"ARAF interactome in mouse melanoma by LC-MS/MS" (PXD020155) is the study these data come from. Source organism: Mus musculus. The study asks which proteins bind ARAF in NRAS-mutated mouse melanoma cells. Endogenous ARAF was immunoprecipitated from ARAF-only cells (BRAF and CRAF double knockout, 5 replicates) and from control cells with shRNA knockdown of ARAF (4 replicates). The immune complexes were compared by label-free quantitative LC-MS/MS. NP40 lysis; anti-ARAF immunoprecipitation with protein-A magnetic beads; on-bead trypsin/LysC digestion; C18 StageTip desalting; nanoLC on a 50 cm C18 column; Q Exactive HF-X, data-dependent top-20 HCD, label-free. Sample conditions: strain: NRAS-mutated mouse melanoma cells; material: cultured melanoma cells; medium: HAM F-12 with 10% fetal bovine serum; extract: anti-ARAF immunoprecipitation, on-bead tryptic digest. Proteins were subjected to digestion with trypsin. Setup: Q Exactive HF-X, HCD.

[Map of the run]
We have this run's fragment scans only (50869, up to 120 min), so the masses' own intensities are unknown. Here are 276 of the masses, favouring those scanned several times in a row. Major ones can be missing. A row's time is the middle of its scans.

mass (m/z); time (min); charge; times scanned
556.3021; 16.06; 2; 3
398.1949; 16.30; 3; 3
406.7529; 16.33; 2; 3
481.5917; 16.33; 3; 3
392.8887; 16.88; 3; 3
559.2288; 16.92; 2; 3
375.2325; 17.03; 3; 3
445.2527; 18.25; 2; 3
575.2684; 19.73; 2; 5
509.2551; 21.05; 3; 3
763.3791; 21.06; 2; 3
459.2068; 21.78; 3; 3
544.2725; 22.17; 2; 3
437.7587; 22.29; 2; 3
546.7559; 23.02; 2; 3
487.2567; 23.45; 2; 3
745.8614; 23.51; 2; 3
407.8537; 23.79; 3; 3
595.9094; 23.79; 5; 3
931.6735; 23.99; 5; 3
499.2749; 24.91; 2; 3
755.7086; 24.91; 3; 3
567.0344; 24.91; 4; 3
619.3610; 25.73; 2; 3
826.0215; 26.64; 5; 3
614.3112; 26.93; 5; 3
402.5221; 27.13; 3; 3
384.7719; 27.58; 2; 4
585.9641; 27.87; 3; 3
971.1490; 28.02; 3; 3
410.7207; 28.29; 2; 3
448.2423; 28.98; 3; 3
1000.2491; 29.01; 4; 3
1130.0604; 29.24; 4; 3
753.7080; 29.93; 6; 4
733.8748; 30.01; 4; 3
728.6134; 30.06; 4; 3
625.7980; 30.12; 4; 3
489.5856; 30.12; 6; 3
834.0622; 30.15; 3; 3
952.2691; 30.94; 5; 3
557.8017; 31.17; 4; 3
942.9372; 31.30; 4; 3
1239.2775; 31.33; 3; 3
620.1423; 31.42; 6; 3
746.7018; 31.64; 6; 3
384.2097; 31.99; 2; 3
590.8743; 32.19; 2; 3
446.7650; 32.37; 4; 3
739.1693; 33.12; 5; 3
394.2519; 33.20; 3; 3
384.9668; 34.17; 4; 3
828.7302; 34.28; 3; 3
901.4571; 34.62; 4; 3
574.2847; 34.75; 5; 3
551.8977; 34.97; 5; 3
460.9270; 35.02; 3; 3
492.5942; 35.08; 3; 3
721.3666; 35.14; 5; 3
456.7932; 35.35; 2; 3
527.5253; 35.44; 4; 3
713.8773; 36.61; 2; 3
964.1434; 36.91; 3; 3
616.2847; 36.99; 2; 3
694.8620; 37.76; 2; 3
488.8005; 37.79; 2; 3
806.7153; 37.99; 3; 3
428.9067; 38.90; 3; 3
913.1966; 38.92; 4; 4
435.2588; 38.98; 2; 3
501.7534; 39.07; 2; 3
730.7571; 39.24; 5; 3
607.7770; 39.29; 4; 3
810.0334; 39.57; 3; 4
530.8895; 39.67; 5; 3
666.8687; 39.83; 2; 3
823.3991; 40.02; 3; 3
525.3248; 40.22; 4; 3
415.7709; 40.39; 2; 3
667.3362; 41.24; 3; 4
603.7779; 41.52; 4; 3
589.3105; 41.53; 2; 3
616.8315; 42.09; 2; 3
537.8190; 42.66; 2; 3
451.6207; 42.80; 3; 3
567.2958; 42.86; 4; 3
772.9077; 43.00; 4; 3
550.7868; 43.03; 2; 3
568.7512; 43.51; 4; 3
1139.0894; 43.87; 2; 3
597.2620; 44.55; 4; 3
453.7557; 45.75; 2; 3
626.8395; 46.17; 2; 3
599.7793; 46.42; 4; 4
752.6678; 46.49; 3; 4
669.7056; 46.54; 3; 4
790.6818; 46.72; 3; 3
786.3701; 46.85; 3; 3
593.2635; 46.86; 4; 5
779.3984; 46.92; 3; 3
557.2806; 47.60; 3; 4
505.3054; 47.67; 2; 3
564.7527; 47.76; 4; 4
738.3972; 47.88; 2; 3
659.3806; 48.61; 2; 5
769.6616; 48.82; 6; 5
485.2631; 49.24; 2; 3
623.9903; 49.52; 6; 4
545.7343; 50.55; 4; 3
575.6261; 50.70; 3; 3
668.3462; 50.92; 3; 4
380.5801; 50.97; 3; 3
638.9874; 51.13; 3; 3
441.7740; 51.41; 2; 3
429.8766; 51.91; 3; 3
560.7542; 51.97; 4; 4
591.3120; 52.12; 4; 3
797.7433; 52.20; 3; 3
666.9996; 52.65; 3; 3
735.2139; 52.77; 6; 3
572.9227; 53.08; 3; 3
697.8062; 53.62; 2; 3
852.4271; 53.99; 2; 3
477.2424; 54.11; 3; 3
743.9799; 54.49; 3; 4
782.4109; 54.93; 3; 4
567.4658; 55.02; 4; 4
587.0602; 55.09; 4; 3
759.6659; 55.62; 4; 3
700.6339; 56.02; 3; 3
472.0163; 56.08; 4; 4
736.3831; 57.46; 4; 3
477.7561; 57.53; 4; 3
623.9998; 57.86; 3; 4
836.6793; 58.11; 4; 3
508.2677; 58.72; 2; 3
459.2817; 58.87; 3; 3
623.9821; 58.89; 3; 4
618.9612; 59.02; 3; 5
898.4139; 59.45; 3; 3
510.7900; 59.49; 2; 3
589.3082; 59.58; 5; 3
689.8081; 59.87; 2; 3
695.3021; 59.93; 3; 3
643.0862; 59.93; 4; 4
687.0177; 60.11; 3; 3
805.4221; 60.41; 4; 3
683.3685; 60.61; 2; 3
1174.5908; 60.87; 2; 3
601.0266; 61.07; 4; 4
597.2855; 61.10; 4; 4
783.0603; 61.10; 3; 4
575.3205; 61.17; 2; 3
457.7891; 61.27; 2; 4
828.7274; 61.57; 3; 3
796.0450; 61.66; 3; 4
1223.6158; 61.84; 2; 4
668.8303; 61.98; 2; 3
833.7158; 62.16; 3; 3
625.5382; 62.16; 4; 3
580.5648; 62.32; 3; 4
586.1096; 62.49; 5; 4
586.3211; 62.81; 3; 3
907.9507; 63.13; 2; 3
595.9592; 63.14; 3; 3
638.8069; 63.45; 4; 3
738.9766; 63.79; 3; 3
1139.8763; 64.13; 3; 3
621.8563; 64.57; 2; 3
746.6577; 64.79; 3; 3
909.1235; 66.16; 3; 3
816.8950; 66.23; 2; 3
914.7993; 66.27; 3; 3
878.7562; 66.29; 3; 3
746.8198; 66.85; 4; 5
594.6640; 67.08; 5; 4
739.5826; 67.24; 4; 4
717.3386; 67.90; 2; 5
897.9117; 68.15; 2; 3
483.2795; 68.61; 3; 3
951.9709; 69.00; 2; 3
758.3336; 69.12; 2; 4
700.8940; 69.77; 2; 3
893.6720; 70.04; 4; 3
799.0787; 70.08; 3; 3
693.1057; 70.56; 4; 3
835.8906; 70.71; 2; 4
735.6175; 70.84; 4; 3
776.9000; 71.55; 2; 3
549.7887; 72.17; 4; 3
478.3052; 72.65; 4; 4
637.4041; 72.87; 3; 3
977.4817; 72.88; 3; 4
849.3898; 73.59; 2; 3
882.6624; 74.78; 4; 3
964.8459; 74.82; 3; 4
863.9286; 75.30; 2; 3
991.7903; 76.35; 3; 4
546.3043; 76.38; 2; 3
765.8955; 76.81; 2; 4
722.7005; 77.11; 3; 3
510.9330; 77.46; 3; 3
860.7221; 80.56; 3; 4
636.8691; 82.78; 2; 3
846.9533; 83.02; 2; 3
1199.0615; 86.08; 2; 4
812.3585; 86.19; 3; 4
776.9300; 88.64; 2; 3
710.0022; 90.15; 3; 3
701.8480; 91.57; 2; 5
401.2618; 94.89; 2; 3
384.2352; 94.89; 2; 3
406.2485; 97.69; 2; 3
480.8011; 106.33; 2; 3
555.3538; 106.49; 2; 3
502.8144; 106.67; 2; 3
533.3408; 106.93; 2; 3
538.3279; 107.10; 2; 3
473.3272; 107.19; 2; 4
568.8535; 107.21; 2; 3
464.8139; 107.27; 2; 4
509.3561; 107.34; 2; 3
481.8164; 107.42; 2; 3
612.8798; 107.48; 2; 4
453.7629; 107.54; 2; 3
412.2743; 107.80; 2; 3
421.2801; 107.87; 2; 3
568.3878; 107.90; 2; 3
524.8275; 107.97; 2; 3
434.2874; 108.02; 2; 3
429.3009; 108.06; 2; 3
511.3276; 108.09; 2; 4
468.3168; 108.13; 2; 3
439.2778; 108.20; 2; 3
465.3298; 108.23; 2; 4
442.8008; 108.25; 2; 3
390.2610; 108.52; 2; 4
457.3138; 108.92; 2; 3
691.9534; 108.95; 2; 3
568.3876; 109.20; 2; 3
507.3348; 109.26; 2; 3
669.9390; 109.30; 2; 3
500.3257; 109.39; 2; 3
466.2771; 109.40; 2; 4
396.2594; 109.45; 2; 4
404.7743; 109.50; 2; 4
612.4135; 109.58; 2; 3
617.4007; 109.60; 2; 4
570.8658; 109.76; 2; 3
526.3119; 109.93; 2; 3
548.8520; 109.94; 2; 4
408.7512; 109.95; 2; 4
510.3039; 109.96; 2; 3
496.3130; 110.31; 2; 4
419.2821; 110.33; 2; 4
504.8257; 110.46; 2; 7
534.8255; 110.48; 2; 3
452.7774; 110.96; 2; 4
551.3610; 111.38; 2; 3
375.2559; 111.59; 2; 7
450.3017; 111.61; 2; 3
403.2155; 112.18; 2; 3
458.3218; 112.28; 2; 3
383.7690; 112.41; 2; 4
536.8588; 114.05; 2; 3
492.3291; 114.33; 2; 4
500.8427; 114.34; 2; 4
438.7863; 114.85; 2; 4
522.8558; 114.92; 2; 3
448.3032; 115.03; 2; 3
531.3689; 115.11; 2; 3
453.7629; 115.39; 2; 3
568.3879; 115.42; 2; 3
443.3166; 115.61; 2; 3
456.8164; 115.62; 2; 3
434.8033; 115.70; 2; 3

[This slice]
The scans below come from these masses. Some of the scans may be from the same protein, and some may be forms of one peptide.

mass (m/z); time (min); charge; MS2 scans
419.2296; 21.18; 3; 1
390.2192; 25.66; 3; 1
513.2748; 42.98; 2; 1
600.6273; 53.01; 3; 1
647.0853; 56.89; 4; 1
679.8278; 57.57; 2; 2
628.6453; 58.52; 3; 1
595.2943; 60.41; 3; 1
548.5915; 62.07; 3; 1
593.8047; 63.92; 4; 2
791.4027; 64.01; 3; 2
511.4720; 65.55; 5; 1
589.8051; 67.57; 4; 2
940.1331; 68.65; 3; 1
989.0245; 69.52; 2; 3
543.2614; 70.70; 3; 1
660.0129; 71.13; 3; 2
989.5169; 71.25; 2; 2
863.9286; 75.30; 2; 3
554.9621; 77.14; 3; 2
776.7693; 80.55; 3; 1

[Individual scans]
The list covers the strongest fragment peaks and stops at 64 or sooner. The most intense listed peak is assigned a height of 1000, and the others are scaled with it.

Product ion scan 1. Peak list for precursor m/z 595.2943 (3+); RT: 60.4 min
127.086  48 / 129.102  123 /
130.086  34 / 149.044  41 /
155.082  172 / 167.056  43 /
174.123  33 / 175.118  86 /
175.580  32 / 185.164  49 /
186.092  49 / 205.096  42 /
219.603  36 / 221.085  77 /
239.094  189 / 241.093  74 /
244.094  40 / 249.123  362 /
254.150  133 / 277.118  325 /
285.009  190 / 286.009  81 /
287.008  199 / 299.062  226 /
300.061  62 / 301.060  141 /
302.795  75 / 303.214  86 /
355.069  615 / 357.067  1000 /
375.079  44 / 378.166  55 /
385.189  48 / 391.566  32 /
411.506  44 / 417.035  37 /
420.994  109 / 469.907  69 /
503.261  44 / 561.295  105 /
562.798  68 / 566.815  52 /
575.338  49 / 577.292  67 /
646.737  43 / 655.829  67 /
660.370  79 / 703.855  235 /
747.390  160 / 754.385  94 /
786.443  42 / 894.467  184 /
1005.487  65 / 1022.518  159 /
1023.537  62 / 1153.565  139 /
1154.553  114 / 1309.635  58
Plausible peptides:
* FETPGVMQFSVEEKR, 0.99
Annotated peaks: 175.118 is y1, 303.214 is y2, 561.295 is y4, 660.370 is y5, 747.390 is y6, 894.467 is y7, 1022.518 is y8, 1153.565 is y9, 577.292 is y9++, 1309.635 is y11, 703.855 is y12++, 754.385 is y13++, 277.118 is b2, 378.166 is b3, 1005.487 is y8-NH3, 503.261 is y8-NH3++, 249.123 is a2, 254.150 is int(PGV), 385.189 is int(PGVM)

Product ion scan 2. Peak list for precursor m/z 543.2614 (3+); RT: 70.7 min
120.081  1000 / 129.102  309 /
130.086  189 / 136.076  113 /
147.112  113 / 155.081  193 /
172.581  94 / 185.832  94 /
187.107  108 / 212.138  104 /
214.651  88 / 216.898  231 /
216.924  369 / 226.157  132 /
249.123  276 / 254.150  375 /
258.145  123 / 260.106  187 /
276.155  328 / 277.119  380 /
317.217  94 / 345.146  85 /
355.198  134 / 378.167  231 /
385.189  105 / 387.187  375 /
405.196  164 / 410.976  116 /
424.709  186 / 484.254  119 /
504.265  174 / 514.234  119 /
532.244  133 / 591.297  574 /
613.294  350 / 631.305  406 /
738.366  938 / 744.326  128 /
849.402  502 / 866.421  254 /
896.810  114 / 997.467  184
Against scan 1, this peptide measures about 156.10 Da lighter. Shared peaks include scan 1's b2 and b3. Shifted by that mass: scan 1's y2 to 147.112 (y1 here), y4 to 405.196 (y3 here), y5 to 504.265 (y4 here), y6 to 591.297 (y5 here), y7 to 738.366 (y6 here).
Plausible peptides:
* FETPGVMQFSVEEK, 0.99
Annotated peaks: 147.112 is y1, 276.155 is y2, 405.196 is y3, 504.265 is y4, 591.297 is y5, 738.366 is y6, 866.421 is y7, 997.467 is y8, 277.119 is b2, 378.167 is b3, 532.244 is b5, 631.305 is b6, 129.102 is y1-H2O, 130.086 is y1-NH3, 258.145 is y2-H2O, 387.187 is y3-H2O, 849.402 is y7-NH3, 424.709 is y7-H2O++, 514.234 is b5-H2O, 613.294 is b6-H2O, 744.326 is b7-H2O, 249.123 is a2, 155.081 is int(PG), 187.107 is int(SV), 254.150 is int(PGV), 260.106 is int(MQ), 355.198 is int(TPGV), 385.189 is int(PGVM), 120.081 is imm. F

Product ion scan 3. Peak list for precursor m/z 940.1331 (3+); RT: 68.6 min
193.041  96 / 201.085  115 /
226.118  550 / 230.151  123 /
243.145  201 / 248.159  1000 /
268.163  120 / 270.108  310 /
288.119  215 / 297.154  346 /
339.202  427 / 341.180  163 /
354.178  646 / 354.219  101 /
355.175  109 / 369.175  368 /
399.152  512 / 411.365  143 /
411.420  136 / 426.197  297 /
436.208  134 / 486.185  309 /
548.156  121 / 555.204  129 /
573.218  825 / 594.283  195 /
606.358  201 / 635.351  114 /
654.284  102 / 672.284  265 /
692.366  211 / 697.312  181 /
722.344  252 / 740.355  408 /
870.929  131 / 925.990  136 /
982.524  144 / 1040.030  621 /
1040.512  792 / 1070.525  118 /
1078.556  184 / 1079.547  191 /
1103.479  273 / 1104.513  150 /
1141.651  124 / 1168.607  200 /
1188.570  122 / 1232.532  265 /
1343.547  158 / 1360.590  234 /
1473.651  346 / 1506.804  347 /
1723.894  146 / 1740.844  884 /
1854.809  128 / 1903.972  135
Plausible peptides:
* EASVGPAQPQLPAVLQESRTSVSSC[Trioxidation]TK, 0.40
Annotated peaks: 248.159 is y2, 399.152 is y3, 486.185 is y4, 573.218 is y5, 672.284 is y6, 1103.479 is y10, 1232.532 is y11, 1360.590 is y12, 1740.844 is y16, 870.929 is y16++, 1040.030 is y19++, 201.085 is b2, 288.119 is b3, 740.355 is b8, 1078.556 is b11, 230.151 is y2-H2O, 555.204 is y5-H2O, 654.284 is y6-H2O, 270.108 is b3-H2O, 369.175 is b4-H2O, 426.197 is b5-H2O, 594.283 is b7-H2O, 722.344 is b8-H2O, 226.118 is int(QP), 268.163 is int(PAV), 297.154 is int(PAQ), 339.202 is int(PQL), 341.180 is int(SVGP), 354.178 is int(QPQ), 606.358 is int(PQLPAV), 635.351 is int(PAQPQL)

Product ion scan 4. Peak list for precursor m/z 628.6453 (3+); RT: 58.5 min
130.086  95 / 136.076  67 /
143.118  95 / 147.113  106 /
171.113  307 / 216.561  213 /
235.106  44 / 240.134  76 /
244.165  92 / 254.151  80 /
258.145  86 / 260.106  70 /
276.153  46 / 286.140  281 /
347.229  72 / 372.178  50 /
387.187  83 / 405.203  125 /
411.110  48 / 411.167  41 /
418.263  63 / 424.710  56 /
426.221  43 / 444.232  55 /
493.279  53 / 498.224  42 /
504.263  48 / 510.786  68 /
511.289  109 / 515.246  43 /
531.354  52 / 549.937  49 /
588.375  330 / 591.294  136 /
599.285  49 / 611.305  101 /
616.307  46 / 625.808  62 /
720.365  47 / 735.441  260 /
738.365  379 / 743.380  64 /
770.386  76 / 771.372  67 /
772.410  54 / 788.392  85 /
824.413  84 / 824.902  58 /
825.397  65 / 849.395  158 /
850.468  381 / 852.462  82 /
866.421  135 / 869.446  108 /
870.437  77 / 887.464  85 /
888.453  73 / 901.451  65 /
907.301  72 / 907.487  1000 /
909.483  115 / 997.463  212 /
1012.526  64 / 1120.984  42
Relative to scan 2, the neutral mass is about 256.15 Da heavier. The peaks in common include that scan's y1, y2, y3, y4, y5, y6, y7 and y8. Moved by the same mass: scan 2's b5 to 788.392 (b7 here), b6 to 887.464 (b8 here).
Plausible peptides:
* QKFETPGVMQFSVEEK, 0.99
Annotated peaks: 147.113 is y1, 276.153 is y2, 405.203 is y3, 504.263 is y4, 591.294 is y5, 738.365 is y6, 866.421 is y7, 997.463 is y8, 625.808 is y11++, 788.392 is b7, 887.464 is b8, 444.232 is b8++, 130.086 is y1-NH3, 258.145 is y2-H2O, 387.187 is y3-H2O, 720.365 is y6-H2O, 849.395 is y7-NH3, 424.710 is y7-H2O++, 240.134 is b2-NH3, 616.307 is b5-H2O, 770.386 is b7-H2O, 771.372 is b7-NH3, 869.446 is b8-H2O, 870.437 is b8-NH3, 254.151 is int(PGV)

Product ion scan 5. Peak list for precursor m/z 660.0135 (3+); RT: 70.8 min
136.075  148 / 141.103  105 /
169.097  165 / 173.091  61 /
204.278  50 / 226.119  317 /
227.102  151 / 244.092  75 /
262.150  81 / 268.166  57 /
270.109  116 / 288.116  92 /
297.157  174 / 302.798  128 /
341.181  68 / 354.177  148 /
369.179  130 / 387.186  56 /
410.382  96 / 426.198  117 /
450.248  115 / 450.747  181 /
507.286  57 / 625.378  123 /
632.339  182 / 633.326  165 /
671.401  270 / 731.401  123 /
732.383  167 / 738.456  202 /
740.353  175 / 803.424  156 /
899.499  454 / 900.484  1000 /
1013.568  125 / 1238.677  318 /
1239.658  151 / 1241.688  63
Plausible peptides:
* EASVGPAQPQLPAVLQ[Deamidated]ESR, 0.85
Annotated peaks: 262.150 is y2, 633.326 is y5, 732.383 is y6, 803.424 is y7, 900.484 is y8, 450.747 is y8++, 1013.568 is y9, 507.286 is y9++, 1238.677 is y11, 288.116 is b3, 387.186 is b4, 740.353 is b8, 270.109 is b3-H2O, 369.179 is b4-H2O, 426.198 is b5-H2O, 173.091 is a2, 141.103 is int(PA-CO), 169.097 is int(PA), 226.119 is int(QP), 268.166 is int(PAV), 297.157 is int(PAQ), 341.181 is int(SVGP), 354.177 is int(QPQ)

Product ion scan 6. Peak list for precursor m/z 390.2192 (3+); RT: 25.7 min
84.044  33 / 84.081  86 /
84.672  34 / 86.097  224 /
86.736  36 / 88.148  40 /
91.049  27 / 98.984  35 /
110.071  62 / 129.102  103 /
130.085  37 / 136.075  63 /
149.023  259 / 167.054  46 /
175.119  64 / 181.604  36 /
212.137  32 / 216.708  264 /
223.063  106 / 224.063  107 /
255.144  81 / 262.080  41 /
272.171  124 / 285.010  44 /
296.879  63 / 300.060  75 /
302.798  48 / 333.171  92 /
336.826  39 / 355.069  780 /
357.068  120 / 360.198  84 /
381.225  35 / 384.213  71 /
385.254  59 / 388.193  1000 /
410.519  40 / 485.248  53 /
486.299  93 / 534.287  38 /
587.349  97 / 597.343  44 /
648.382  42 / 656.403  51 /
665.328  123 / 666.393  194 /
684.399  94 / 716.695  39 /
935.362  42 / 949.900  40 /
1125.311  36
Plausible peptides:
* RSSGPPTTIPR, 0.99
Annotated peaks: 175.119 is y1, 272.171 is y2, 385.254 is y3, 486.299 is y4, 587.349 is y5, 684.399 is y6, 388.193 is b4, 485.248 is b5, 255.144 is y2-NH3, 666.393 is y6-H2O, 665.328 is b7-H2O, 333.171 is b7-H2O++, 360.198 is a4, 384.213 is parent-H2O+++, 86.097 is imm. L/I

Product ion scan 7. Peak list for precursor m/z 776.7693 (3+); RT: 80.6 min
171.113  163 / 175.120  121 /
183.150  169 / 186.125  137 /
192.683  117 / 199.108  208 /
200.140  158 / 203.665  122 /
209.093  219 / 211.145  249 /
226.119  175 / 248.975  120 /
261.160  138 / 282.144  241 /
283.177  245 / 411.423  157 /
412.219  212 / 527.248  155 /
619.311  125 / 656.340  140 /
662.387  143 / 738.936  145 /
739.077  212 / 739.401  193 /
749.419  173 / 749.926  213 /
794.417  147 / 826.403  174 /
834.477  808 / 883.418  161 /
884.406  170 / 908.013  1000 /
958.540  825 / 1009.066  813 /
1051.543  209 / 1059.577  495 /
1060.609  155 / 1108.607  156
Plausible peptides:
* LPTTTFIGGPENTLSLREIIR, 0.90
Annotated peaks: 175.120 is y1, 749.419 is y13++, 834.477 is y15++, 908.013 is y16++, 958.540 is y17++, 1009.066 is y18++, 1059.577 is y19++, 739.077 is y20+++, 211.145 is b2, 183.150 is a2, 171.113 is int(IG), 199.108 is int(PT), 261.160 is int(FI), 749.926 is y13++ isotope

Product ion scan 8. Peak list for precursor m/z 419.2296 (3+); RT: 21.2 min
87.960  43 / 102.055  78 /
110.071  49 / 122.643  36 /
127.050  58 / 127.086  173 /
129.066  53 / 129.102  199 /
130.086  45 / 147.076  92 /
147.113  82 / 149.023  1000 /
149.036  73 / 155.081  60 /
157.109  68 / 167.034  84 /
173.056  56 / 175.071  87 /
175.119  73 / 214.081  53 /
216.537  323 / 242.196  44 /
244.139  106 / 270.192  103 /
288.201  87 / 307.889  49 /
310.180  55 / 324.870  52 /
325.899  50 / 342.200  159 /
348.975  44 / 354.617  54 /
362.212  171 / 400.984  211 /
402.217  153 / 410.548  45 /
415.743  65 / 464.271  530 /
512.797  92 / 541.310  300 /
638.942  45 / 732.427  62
Plausible peptides:
* SSGPPTTIPRSR, 0.90
Annotated peaks: 175.119 is y1, 415.743 is y7++, 464.271 is y8++, 512.797 is y9++, 342.200 is y9+++, 541.310 is y10++, 175.071 is b2, 157.109 is y1-H2O, 244.139 is y2-H2O, 214.081 is b3-H2O, 147.076 is a2

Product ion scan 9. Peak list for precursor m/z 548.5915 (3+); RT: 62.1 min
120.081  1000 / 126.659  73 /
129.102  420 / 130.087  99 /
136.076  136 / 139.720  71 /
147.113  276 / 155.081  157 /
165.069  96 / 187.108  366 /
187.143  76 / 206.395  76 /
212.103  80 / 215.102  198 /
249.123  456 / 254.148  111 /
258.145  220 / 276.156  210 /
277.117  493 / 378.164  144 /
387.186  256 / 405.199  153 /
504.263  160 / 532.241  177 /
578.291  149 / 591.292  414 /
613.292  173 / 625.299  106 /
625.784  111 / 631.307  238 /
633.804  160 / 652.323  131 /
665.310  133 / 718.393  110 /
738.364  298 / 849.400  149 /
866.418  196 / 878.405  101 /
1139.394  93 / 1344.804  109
Compared with scan 2, this peptide measures about 15.99 Da heavier. Shared peaks include that scan's b6, y1, y2, y3, y4, y5, y6 and y7.
Plausible peptides:
* FETPGVM[Oxidation]QFSVEEK, 0.99
Annotated peaks: 147.113 is y1, 276.156 is y2, 405.199 is y3, 504.263 is y4, 591.292 is y5, 738.364 is y6, 866.418 is y7, 633.804 is y11++, 277.117 is b2, 378.164 is b3, 532.241 is b5, 631.307 is b6, 129.102 is y1-H2O, 130.087 is y1-NH3, 258.145 is y2-H2O, 387.186 is y3-H2O, 849.400 is y7-NH3, 625.299 is y11-NH3++, 613.292 is b6-H2O, 249.123 is a2, 155.081 is int(PG), 187.108 is int(SV), 254.148 is int(PGV), 120.081 is imm. F

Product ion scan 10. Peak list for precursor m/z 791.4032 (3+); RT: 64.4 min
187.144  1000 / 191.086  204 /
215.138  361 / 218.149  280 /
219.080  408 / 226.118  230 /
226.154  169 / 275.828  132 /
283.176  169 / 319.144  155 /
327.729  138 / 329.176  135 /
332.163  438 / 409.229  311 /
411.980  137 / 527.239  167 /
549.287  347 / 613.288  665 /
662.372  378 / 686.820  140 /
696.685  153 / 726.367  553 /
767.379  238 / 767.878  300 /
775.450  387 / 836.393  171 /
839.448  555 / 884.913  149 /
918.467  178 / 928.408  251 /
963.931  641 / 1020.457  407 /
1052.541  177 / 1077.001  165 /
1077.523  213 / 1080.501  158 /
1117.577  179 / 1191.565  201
Plausible peptides:
* TIIDKSSEM[Oxidation]GIENVILGM[Oxidation]PHR, 0.90
Annotated peaks: 409.229 is y3, 613.288 is y5, 726.367 is y6, 839.448 is y7, 215.138 is b2, 767.379 is b14++, 549.287 is y5-CH4SO, 662.372 is y6-CH4SO, 775.450 is y7-CH4SO, 187.144 is a2, 767.878 is b14++ isotope

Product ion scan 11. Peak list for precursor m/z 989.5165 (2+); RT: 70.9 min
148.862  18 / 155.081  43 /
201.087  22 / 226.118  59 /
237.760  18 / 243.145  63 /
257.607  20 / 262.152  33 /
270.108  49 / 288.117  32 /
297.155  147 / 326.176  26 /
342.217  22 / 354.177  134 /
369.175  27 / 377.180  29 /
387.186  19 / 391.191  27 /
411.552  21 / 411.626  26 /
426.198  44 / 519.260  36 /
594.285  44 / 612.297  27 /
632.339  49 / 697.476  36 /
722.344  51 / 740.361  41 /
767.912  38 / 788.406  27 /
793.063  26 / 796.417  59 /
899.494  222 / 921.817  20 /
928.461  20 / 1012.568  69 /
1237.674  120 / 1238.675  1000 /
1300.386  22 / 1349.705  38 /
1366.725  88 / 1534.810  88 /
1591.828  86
The same neutral mass as scan 5, in a different charge state and at about the same time. A modification may sit on another residue here, which would move the fragments between the two sites. Recurring here: that scan's b3, b4, b8, y2 and y11.
Plausible peptides:
* EASVGPAQPQ[Deamidated]LPAVLQESR, 0.98
Annotated peaks: 262.152 is y2, 391.191 is y3, 519.260 is y4, 632.339 is y5, 899.494 is y8, 1012.568 is y9, 1238.675 is y11, 1366.725 is y12, 1534.810 is y14, 767.912 is y14++, 1591.828 is y15, 796.417 is y15++, 201.087 is b2, 288.117 is b3, 387.186 is b4, 612.297 is b7, 740.361 is b8, 1349.705 is y12-NH3, 270.108 is b3-H2O, 369.175 is b4-H2O, 426.198 is b5-H2O, 594.285 is b7-H2O, 722.344 is b8-H2O, 155.081 is int(GP), 226.118 is int(QP), 297.155 is int(PAQ), 354.177 is int(GPAQ)

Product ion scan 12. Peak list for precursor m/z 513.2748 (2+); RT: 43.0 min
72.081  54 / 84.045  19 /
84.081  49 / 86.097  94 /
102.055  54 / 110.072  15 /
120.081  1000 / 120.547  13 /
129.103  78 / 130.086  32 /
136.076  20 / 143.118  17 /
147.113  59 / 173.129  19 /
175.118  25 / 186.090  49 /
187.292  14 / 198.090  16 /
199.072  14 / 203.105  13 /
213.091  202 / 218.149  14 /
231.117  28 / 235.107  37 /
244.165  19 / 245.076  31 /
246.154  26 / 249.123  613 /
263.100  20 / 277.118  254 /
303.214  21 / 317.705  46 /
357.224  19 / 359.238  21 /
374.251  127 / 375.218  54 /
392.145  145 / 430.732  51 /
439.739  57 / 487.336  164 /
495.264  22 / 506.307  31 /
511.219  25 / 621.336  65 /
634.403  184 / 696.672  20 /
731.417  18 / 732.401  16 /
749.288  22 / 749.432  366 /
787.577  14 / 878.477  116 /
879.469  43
Plausible peptides:
* FEDFLARK, 0.99
Annotated peaks: 147.113 is y1, 303.214 is y2, 374.251 is y3, 487.336 is y4, 634.403 is y5, 317.705 is y5++, 749.432 is y6, 375.218 is y6++, 878.477 is y7, 439.739 is y7++, 277.118 is b2, 392.145 is b3, 129.103 is y1-H2O, 130.086 is y1-NH3, 357.224 is y3-NH3, 731.417 is y6-H2O, 732.401 is y6-NH3, 430.732 is y7-H2O++, 249.123 is a2, 235.107 is int(DF-CO), 245.076 is int(ED), 263.100 is int(DF), 84.045 is imm. E-H2O, 84.081 is imm. K-NH3, 86.097 is imm. L/I, 102.055 is imm. E, 120.081 is imm. F

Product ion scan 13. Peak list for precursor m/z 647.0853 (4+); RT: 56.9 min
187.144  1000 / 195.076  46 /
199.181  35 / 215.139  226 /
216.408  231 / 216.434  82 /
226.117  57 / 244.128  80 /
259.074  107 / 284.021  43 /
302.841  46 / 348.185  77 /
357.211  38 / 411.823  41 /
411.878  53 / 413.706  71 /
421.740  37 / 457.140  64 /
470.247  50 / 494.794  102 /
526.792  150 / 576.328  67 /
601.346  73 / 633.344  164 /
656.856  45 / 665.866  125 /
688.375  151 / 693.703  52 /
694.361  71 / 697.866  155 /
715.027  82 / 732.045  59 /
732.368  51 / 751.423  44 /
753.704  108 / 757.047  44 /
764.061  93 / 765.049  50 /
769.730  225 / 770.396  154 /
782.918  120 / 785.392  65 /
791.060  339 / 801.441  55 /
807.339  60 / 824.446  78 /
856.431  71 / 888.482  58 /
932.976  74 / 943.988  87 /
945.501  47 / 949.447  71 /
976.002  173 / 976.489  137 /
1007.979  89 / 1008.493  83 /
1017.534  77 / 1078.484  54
Plausible peptides:
* TIIDKSSEM[Oxidation]GIENVILGM[Oxidation]PHRGR, 0.99
Annotated peaks: 413.706 is y7++, 470.247 is y8++, 526.792 is y9++, 576.328 is y10++, 633.344 is y11++, 697.866 is y12++, 782.918 is y14++, 856.431 is y15++, 1007.979 is y18++, 715.027 is y19+++, 791.060 is y21+++, 215.139 is b2, 1078.484 is b10, 785.392 is b21+++, 494.794 is y9-CH4SO++, 601.346 is y11-CH4SO++, 665.866 is y12-CH4SO++, 187.144 is a2, 244.128 is int(DK), 357.211 is int(IDK)

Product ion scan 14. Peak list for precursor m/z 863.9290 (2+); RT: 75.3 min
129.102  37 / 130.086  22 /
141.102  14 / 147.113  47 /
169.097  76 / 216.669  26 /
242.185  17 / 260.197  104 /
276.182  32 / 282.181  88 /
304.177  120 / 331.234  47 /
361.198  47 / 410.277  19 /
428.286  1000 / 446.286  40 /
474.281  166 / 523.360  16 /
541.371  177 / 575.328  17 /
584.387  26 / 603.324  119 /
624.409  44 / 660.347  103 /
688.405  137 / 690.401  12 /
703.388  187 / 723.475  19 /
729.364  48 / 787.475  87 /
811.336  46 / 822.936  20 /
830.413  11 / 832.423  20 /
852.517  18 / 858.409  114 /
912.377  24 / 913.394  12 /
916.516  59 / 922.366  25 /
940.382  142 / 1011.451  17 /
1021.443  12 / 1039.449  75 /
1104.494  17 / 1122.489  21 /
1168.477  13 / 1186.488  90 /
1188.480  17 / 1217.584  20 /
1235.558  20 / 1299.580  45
Plausible peptides:
* RFGLEGC[Trioxidation]EVM[Oxidation]IPALK, 0.90
Annotated peaks: 147.113 is y1, 260.197 is y2, 331.234 is y3, 428.286 is y4, 541.371 is y5, 688.405 is y6, 787.475 is y7, 916.516 is y8, 304.177 is b2, 361.198 is b3, 474.281 is b4, 603.324 is b5, 660.347 is b6, 811.336 is b7, 940.382 is b8, 1039.449 is b9, 1186.488 is b10, 1299.580 is b11, 129.102 is y1-H2O, 130.086 is y1-NH3, 242.185 is y2-H2O, 410.277 is y4-H2O, 624.409 is y6-CH4SO, 723.475 is y7-CH4SO, 852.517 is y8-CH4SO, 1235.558 is y11-H2O, 922.366 is b8-H2O, 1021.443 is b9-H2O, 1122.489 is b10-CH4SO, 1168.477 is b10-H2O, 276.182 is a2, 446.286 is a4, 575.328 is a5, 1011.451 is a9, 141.102 is int(PA-CO), 169.097 is int(PA), 282.181 is int(IPA)

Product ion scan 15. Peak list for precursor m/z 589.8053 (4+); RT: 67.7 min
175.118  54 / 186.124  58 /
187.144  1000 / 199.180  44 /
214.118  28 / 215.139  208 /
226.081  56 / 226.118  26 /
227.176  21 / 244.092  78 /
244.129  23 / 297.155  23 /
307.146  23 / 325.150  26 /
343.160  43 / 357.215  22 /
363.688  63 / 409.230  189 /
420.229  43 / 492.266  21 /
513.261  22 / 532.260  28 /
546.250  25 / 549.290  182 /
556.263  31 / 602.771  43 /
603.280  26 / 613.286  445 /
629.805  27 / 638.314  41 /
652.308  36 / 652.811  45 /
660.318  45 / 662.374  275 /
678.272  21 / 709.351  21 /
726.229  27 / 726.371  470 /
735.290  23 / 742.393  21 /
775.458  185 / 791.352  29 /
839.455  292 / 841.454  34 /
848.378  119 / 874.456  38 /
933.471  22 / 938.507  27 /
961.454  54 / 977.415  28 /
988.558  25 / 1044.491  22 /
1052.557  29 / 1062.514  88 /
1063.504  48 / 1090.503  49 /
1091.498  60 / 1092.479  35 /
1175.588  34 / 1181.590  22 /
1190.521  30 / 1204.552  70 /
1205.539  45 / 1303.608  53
Compared with scan 10, the neutral mass is about 16.00 Da lighter. Recurring here: scan 10's b2, y3, y5, y6 and y7.
Plausible peptides:
* TIIDKSSEMGIENVILGM[Oxidation]PHR, 0.99
Annotated peaks: 175.118 is y1, 409.230 is y3, 556.263 is y4, 613.286 is y5, 307.146 is y5++, 726.371 is y6, 363.688 is y6++, 839.455 is y7, 420.229 is y7++, 938.507 is y8, 1052.557 is y9, 1181.590 is y10, 215.139 is b2, 874.456 is b8, 1062.514 is b10, 1175.588 is b11, 652.811 is b12++, 492.266 is y4-CH4SO, 549.290 is y5-CH4SO, 662.374 is y6-CH4SO, 709.351 is y6-NH3, 775.458 is y7-CH4SO, 988.558 is y9-CH4SO, 1044.491 is b10-H2O, 187.144 is a2, 186.124 is int(NV-CO), 199.180 is int(II-CO), 214.118 is int(NV), 226.081 is int(EN-H2O), 227.176 is int(II), 244.092 is int(EN), 244.129 is int(DK), 325.150 is int(ENV-H2O), 343.160 is int(ENV), 357.215 is int(IDK)

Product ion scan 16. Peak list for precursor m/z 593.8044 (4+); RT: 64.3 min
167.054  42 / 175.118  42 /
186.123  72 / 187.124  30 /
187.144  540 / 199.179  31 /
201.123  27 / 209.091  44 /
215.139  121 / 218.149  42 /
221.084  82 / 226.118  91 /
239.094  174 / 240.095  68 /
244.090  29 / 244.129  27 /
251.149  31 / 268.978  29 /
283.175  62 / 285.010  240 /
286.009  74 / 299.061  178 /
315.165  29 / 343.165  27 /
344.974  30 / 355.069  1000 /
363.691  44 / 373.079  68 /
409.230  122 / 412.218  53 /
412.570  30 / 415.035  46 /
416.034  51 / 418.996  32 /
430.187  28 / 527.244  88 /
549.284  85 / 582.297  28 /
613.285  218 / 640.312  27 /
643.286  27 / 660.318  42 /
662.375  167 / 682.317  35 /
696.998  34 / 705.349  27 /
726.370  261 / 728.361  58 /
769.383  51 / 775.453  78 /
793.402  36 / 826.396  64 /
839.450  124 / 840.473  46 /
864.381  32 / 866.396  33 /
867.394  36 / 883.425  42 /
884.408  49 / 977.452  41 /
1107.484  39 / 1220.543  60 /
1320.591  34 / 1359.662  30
The same neutral mass as scan 10, in a different charge state and at about the same time. Recurring here: scan 10's b2, y3, y5, y6 and y7.
Plausible peptides:
* TIIDKSSEM[Oxidation]GIENVILGM[Oxidation]PHR, 0.90
Annotated peaks: 175.118 is y1, 409.230 is y3, 613.285 is y5, 726.370 is y6, 363.691 is y6++, 839.450 is y7, 215.139 is b2, 549.284 is y5-CH4SO, 662.375 is y6-CH4SO, 775.453 is y7-CH4SO, 582.297 is y10-H2O++, 187.144 is a2

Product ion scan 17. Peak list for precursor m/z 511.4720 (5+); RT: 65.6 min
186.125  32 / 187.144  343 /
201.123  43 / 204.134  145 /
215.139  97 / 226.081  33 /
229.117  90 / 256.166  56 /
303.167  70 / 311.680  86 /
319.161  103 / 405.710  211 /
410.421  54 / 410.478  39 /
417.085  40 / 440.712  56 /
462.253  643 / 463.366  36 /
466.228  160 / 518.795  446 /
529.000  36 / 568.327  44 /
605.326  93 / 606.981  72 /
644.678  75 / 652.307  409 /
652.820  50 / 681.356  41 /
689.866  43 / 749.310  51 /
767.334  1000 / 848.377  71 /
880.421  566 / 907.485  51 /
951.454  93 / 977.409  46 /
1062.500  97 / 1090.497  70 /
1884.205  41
Relative to scan 15, the neutral mass is about 197.13 Da heavier. Recurring here: scan 15's b2, b10 and b12++. Shifted by that mass, divided by the ion's charge: that scan's y5++ to 405.710 (y7++ here), y6++ to 462.253 (y8++ here), y7++ to 518.795 (y9++ here).
Plausible peptides:
* TIIDKSSEMGIENVILGMPHRGR, 0.90
Annotated peaks: 311.680 is y5++, 405.710 is y7++, 462.253 is y8++, 518.795 is y9++, 568.327 is y10++, 689.866 is y12++, 215.139 is b2, 1062.500 is b10, 652.820 is b12++, 605.326 is y5-NH3, 303.167 is y5-NH3++, 681.356 is y12-NH3++, 187.144 is a2

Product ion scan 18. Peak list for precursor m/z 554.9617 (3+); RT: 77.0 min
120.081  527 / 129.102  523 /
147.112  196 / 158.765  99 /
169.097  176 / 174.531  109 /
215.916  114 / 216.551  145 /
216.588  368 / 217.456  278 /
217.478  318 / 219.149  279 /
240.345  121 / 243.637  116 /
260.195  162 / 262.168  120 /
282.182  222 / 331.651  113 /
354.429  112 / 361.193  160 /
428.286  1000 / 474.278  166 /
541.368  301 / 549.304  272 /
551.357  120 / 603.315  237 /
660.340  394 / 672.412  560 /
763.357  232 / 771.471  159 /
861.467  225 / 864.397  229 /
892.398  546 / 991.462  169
Against scan 14, the neutral mass is about 63.98 Da lighter. The peaks in common include that scan's b3, b4, b5, b6, y1, y2, y4 and y5.
Plausible peptides:
* RFGLEGCEVMIPALK, 0.99
Annotated peaks: 147.112 is y1, 260.195 is y2, 428.286 is y4, 541.368 is y5, 672.412 is y6, 771.471 is y7, 361.193 is b3, 474.278 is b4, 603.315 is b5, 660.340 is b6, 763.357 is b7, 892.398 is b8, 991.462 is b9, 129.102 is y1-H2O, 864.397 is a8, 169.097 is int(PA), 282.182 is int(IPA), 120.081 is imm. F

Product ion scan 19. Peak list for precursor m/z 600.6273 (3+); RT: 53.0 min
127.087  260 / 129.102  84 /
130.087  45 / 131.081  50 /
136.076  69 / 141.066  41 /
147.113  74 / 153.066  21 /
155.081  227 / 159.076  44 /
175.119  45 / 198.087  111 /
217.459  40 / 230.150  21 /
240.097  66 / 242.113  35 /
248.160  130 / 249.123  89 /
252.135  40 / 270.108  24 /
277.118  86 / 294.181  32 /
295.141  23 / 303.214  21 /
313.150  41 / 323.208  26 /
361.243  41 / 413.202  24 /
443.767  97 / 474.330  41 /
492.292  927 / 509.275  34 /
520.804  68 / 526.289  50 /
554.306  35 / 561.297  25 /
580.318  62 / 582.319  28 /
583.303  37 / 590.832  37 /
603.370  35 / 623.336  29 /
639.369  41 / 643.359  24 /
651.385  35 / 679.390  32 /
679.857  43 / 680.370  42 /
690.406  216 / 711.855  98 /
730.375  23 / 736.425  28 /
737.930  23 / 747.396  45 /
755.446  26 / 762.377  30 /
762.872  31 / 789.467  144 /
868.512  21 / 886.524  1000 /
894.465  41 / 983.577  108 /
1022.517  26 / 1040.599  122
Relative to scan 1, this peptide measures about 16.00 Da heavier. The peaks in common include scan 1's b2, y1, y2, y4, y6, y7 and y8. Moved by the same mass, divided by the ion's charge: that scan's y12++ to 711.855, y13++ to 762.377.
Plausible peptides:
* FETPGVM[Oxidation]QFSVEEKR, 0.90
Annotated peaks: 175.119 is y1, 303.214 is y2, 561.297 is y4, 747.396 is y6, 894.465 is y7, 1022.517 is y8, 711.855 is y12++, 762.377 is y13++, 277.118 is b2, 730.375 is y6-NH3, 679.857 is y12-CH4SO++, 249.123 is a2, 762.872 is y13++ isotope

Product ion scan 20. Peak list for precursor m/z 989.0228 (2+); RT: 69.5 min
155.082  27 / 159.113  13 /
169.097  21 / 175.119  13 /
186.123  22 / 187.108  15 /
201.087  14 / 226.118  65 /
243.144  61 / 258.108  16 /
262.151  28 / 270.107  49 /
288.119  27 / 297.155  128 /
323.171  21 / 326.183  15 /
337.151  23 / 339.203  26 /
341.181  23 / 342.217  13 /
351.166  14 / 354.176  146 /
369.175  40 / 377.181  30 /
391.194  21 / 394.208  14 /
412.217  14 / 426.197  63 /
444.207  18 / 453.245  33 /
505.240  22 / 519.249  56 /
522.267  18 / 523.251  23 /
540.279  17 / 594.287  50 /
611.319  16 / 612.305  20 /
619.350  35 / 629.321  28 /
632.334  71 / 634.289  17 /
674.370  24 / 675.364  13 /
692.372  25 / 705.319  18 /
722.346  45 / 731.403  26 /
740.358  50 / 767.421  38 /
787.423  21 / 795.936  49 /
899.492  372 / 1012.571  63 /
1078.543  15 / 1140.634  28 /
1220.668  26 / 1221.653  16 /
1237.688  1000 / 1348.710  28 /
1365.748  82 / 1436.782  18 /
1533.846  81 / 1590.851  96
Compared with scan 11, the neutral mass is about 0.99 Da lighter. Shared peaks include scan 11's b3, b8, y2, y3, y4, y5, y8 and y9. Shifted by that mass, divided by the ion's charge: that scan's y11 to 1237.688, y12 to 1365.748, y14 to 1533.846, y14++ to 767.421, y15 to 1590.851.
Plausible peptides:
* EASVGPAQPQLPAVLQESR, 0.99
Annotated peaks: 175.119 is y1, 262.151 is y2, 391.194 is y3, 519.249 is y4, 632.334 is y5, 731.403 is y6, 899.492 is y8, 1012.571 is y9, 1140.634 is y10, 1237.688 is y11, 619.350 is y11++, 1365.748 is y12, 1436.782 is y13, 1533.846 is y14, 767.421 is y14++, 1590.851 is y15, 795.936 is y15++, 201.087 is b2, 288.119 is b3, 444.207 is b5, 740.358 is b8, 1078.543 is b11, 1220.668 is y11-NH3, 1348.710 is y12-NH3, 674.370 is y12-H2O++, 787.423 is y15-NH3++, 270.107 is b3-H2O, 369.175 is b4-H2O, 426.197 is b5-H2O, 523.251 is b6-H2O, 594.287 is b7-H2O, 722.346 is b8-H2O, 155.082 is int(GP), 159.113 is int(SV-CO), 169.097 is int(PA), 187.108 is int(SV), 226.118 is int(QP), 258.108 is int(QE), 297.155 is int(PAQ), 339.203 is int(PQL), 341.181 is int(SVGP), 354.176 is int(QPQ), 394.208 is int(PAQP), 522.267 is int(PAQPQ)

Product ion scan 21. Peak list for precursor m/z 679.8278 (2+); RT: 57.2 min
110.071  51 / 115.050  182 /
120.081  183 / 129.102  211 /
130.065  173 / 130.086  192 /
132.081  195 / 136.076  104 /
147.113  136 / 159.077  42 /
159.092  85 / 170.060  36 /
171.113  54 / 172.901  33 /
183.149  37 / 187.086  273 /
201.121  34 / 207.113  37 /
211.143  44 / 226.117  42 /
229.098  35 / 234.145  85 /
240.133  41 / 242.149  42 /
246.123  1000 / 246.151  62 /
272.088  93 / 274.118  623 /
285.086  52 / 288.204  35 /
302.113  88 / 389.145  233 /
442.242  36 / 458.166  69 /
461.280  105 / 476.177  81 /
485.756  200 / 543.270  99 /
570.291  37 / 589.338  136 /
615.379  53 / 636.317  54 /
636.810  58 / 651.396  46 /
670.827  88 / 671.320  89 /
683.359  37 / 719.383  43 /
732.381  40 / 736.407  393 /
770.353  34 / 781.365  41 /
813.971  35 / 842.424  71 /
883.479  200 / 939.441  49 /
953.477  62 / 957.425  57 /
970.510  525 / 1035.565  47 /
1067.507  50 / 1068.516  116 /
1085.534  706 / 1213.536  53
Plausible peptides:
* SWDSFFQRASK, 0.99
Annotated peaks: 147.113 is y1, 234.145 is y2, 461.280 is y4, 589.338 is y5, 736.407 is y6, 883.479 is y7, 442.242 is y7++, 970.510 is y8, 485.756 is y8++, 1085.534 is y9, 543.270 is y9++, 636.317 is y10++, 274.118 is b2, 389.145 is b3, 476.177 is b4, 129.102 is y1-H2O, 130.086 is y1-NH3, 719.383 is y6-NH3, 953.477 is y8-NH3, 1068.516 is y9-NH3, 458.166 is b4-H2O, 246.123 is a2, 670.827 is parent-H2O++, 671.320 is parent-NH3++, 159.077 is int(AS), 302.113 is int(WD), 120.081 is imm. F, 159.092 is imm. W

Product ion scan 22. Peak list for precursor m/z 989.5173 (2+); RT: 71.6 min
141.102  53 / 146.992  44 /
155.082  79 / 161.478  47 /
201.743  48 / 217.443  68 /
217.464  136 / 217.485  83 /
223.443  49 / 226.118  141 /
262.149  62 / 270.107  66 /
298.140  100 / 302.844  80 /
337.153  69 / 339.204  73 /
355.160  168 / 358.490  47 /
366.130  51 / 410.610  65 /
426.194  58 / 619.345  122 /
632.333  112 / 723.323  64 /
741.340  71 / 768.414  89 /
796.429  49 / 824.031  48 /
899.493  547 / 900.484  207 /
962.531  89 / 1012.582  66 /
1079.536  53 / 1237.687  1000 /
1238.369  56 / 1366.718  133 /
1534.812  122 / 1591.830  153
Same precursor as scan 11. A modification may sit on another residue here, which would move the fragments between the two sites. Shared peaks include that scan's y2, y5, y8, y9, y12, y14, y15 and y15++.
Plausible peptides:
* EASVGPAQ[Deamidated]PQLPAVLQESR, 0.90
Annotated peaks: 262.149 is y2, 632.333 is y5, 899.493 is y8, 1012.582 is y9, 1237.687 is y11, 619.345 is y11++, 1366.718 is y12, 1534.812 is y14, 1591.830 is y15, 796.429 is y15++, 741.340 is b8, 1079.536 is b11, 270.107 is b3-H2O, 426.194 is b5-H2O, 723.323 is b8-H2O, 155.082 is int(GP), 226.118 is int(PQ), 298.140 is int(PAQ[Deamidated]), 339.204 is int(PQL), 355.160 is int(Q[Deamidated]PQ)

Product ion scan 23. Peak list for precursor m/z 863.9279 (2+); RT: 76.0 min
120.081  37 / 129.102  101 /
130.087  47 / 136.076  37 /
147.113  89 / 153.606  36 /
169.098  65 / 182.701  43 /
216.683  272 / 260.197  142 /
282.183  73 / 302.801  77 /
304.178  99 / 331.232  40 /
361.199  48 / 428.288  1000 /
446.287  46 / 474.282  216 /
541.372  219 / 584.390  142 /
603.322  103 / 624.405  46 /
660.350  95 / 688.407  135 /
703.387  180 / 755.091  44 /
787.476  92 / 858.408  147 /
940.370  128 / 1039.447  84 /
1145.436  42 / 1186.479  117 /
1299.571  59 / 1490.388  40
The same precursor as scan 14. Recurring here: that scan's b11, y1, y2, y3, y4, y5, y6 and y7.
Plausible peptides:
* RFGLEGC[Trioxidation]EVM[Oxidation]IPALK, 0.85
Annotated peaks: 147.113 is y1, 260.197 is y2, 331.232 is y3, 428.288 is y4, 541.372 is y5, 688.407 is y6, 787.476 is y7, 304.178 is b2, 361.199 is b3, 474.282 is b4, 603.322 is b5, 660.350 is b6, 1039.447 is b9, 1186.479 is b10, 1299.571 is b11, 129.102 is y1-H2O, 130.087 is y1-NH3, 624.405 is y6-CH4SO, 446.287 is a4, 169.098 is int(PA), 282.183 is int(IPA), 120.081 is imm. F

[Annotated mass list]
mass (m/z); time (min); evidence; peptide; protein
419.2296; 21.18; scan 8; SSGPPTTIPRSR; Ogdhl
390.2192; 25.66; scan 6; RSSGPPTTIPR; Ogdhl
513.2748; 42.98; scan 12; FEDFLARK; Ogdhl
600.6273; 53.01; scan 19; FETPGVM[Oxidation]QFSVEEKR; Ogdhl
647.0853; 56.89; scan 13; TIIDKSSEM[Oxidation]GIENVILGM[Oxidation]PHRGR; Ogdhl
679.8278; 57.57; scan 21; SWDSFFQRASK; Ogdhl
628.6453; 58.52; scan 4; QKFETPGVMQFSVEEK; Ogdhl
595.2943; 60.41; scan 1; FETPGVMQFSVEEKR; Ogdhl
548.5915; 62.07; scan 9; FETPGVM[Oxidation]QFSVEEK; Ogdhl
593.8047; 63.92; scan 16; TIIDKSSEM[Oxidation]GIENVILGM[Oxidation]PHR; Ogdhl
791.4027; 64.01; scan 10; TIIDKSSEM[Oxidation]GIENVILGM[Oxidation]PHR; Ogdhl
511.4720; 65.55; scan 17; TIIDKSSEMGIENVILGMPHRGR; Ogdhl
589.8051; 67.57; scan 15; TIIDKSSEMGIENVILGM[Oxidation]PHR; Ogdhl
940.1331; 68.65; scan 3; EASVGPAQPQLPAVLQESRTSVSSC[Trioxidation]TK (only a guess); Ogdhl, if the peptide is right
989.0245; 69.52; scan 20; EASVGPAQPQLPAVLQESR; Ogdhl
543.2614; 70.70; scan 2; FETPGVMQFSVEEK; Ogdhl
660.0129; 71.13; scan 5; EASVGPAQPQLPAVLQ[Deamidated]ESR; Ogdhl
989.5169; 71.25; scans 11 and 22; EASVGPAQPQ[Deamidated]LPAVLQESR; Ogdhl
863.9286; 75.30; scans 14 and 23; RFGLEGC[Trioxidation]EVM[Oxidation]IPALK; Ogdhl
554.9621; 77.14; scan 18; RFGLEGCEVMIPALK; Ogdhl
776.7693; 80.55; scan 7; LPTTTFIGGPENTLSLREIIR; Ogdhl

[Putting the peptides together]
- Scans 1, 2, 4, 5, 6, 7, 8, 9, 10, 11, 12, 13, 14, 15, 16, 17, 18, 19, 20, 21, 22 and 23: 12 peptides of 2-oxoglutarate dehydrogenase-like, mitochondrial (Ogdhl, B2RXT3). These scans cover residues 32-44, 69-98, 175-195, 223-239, 251-258 and 264-301 of its 1010 residues. Scan 3 may belong here too.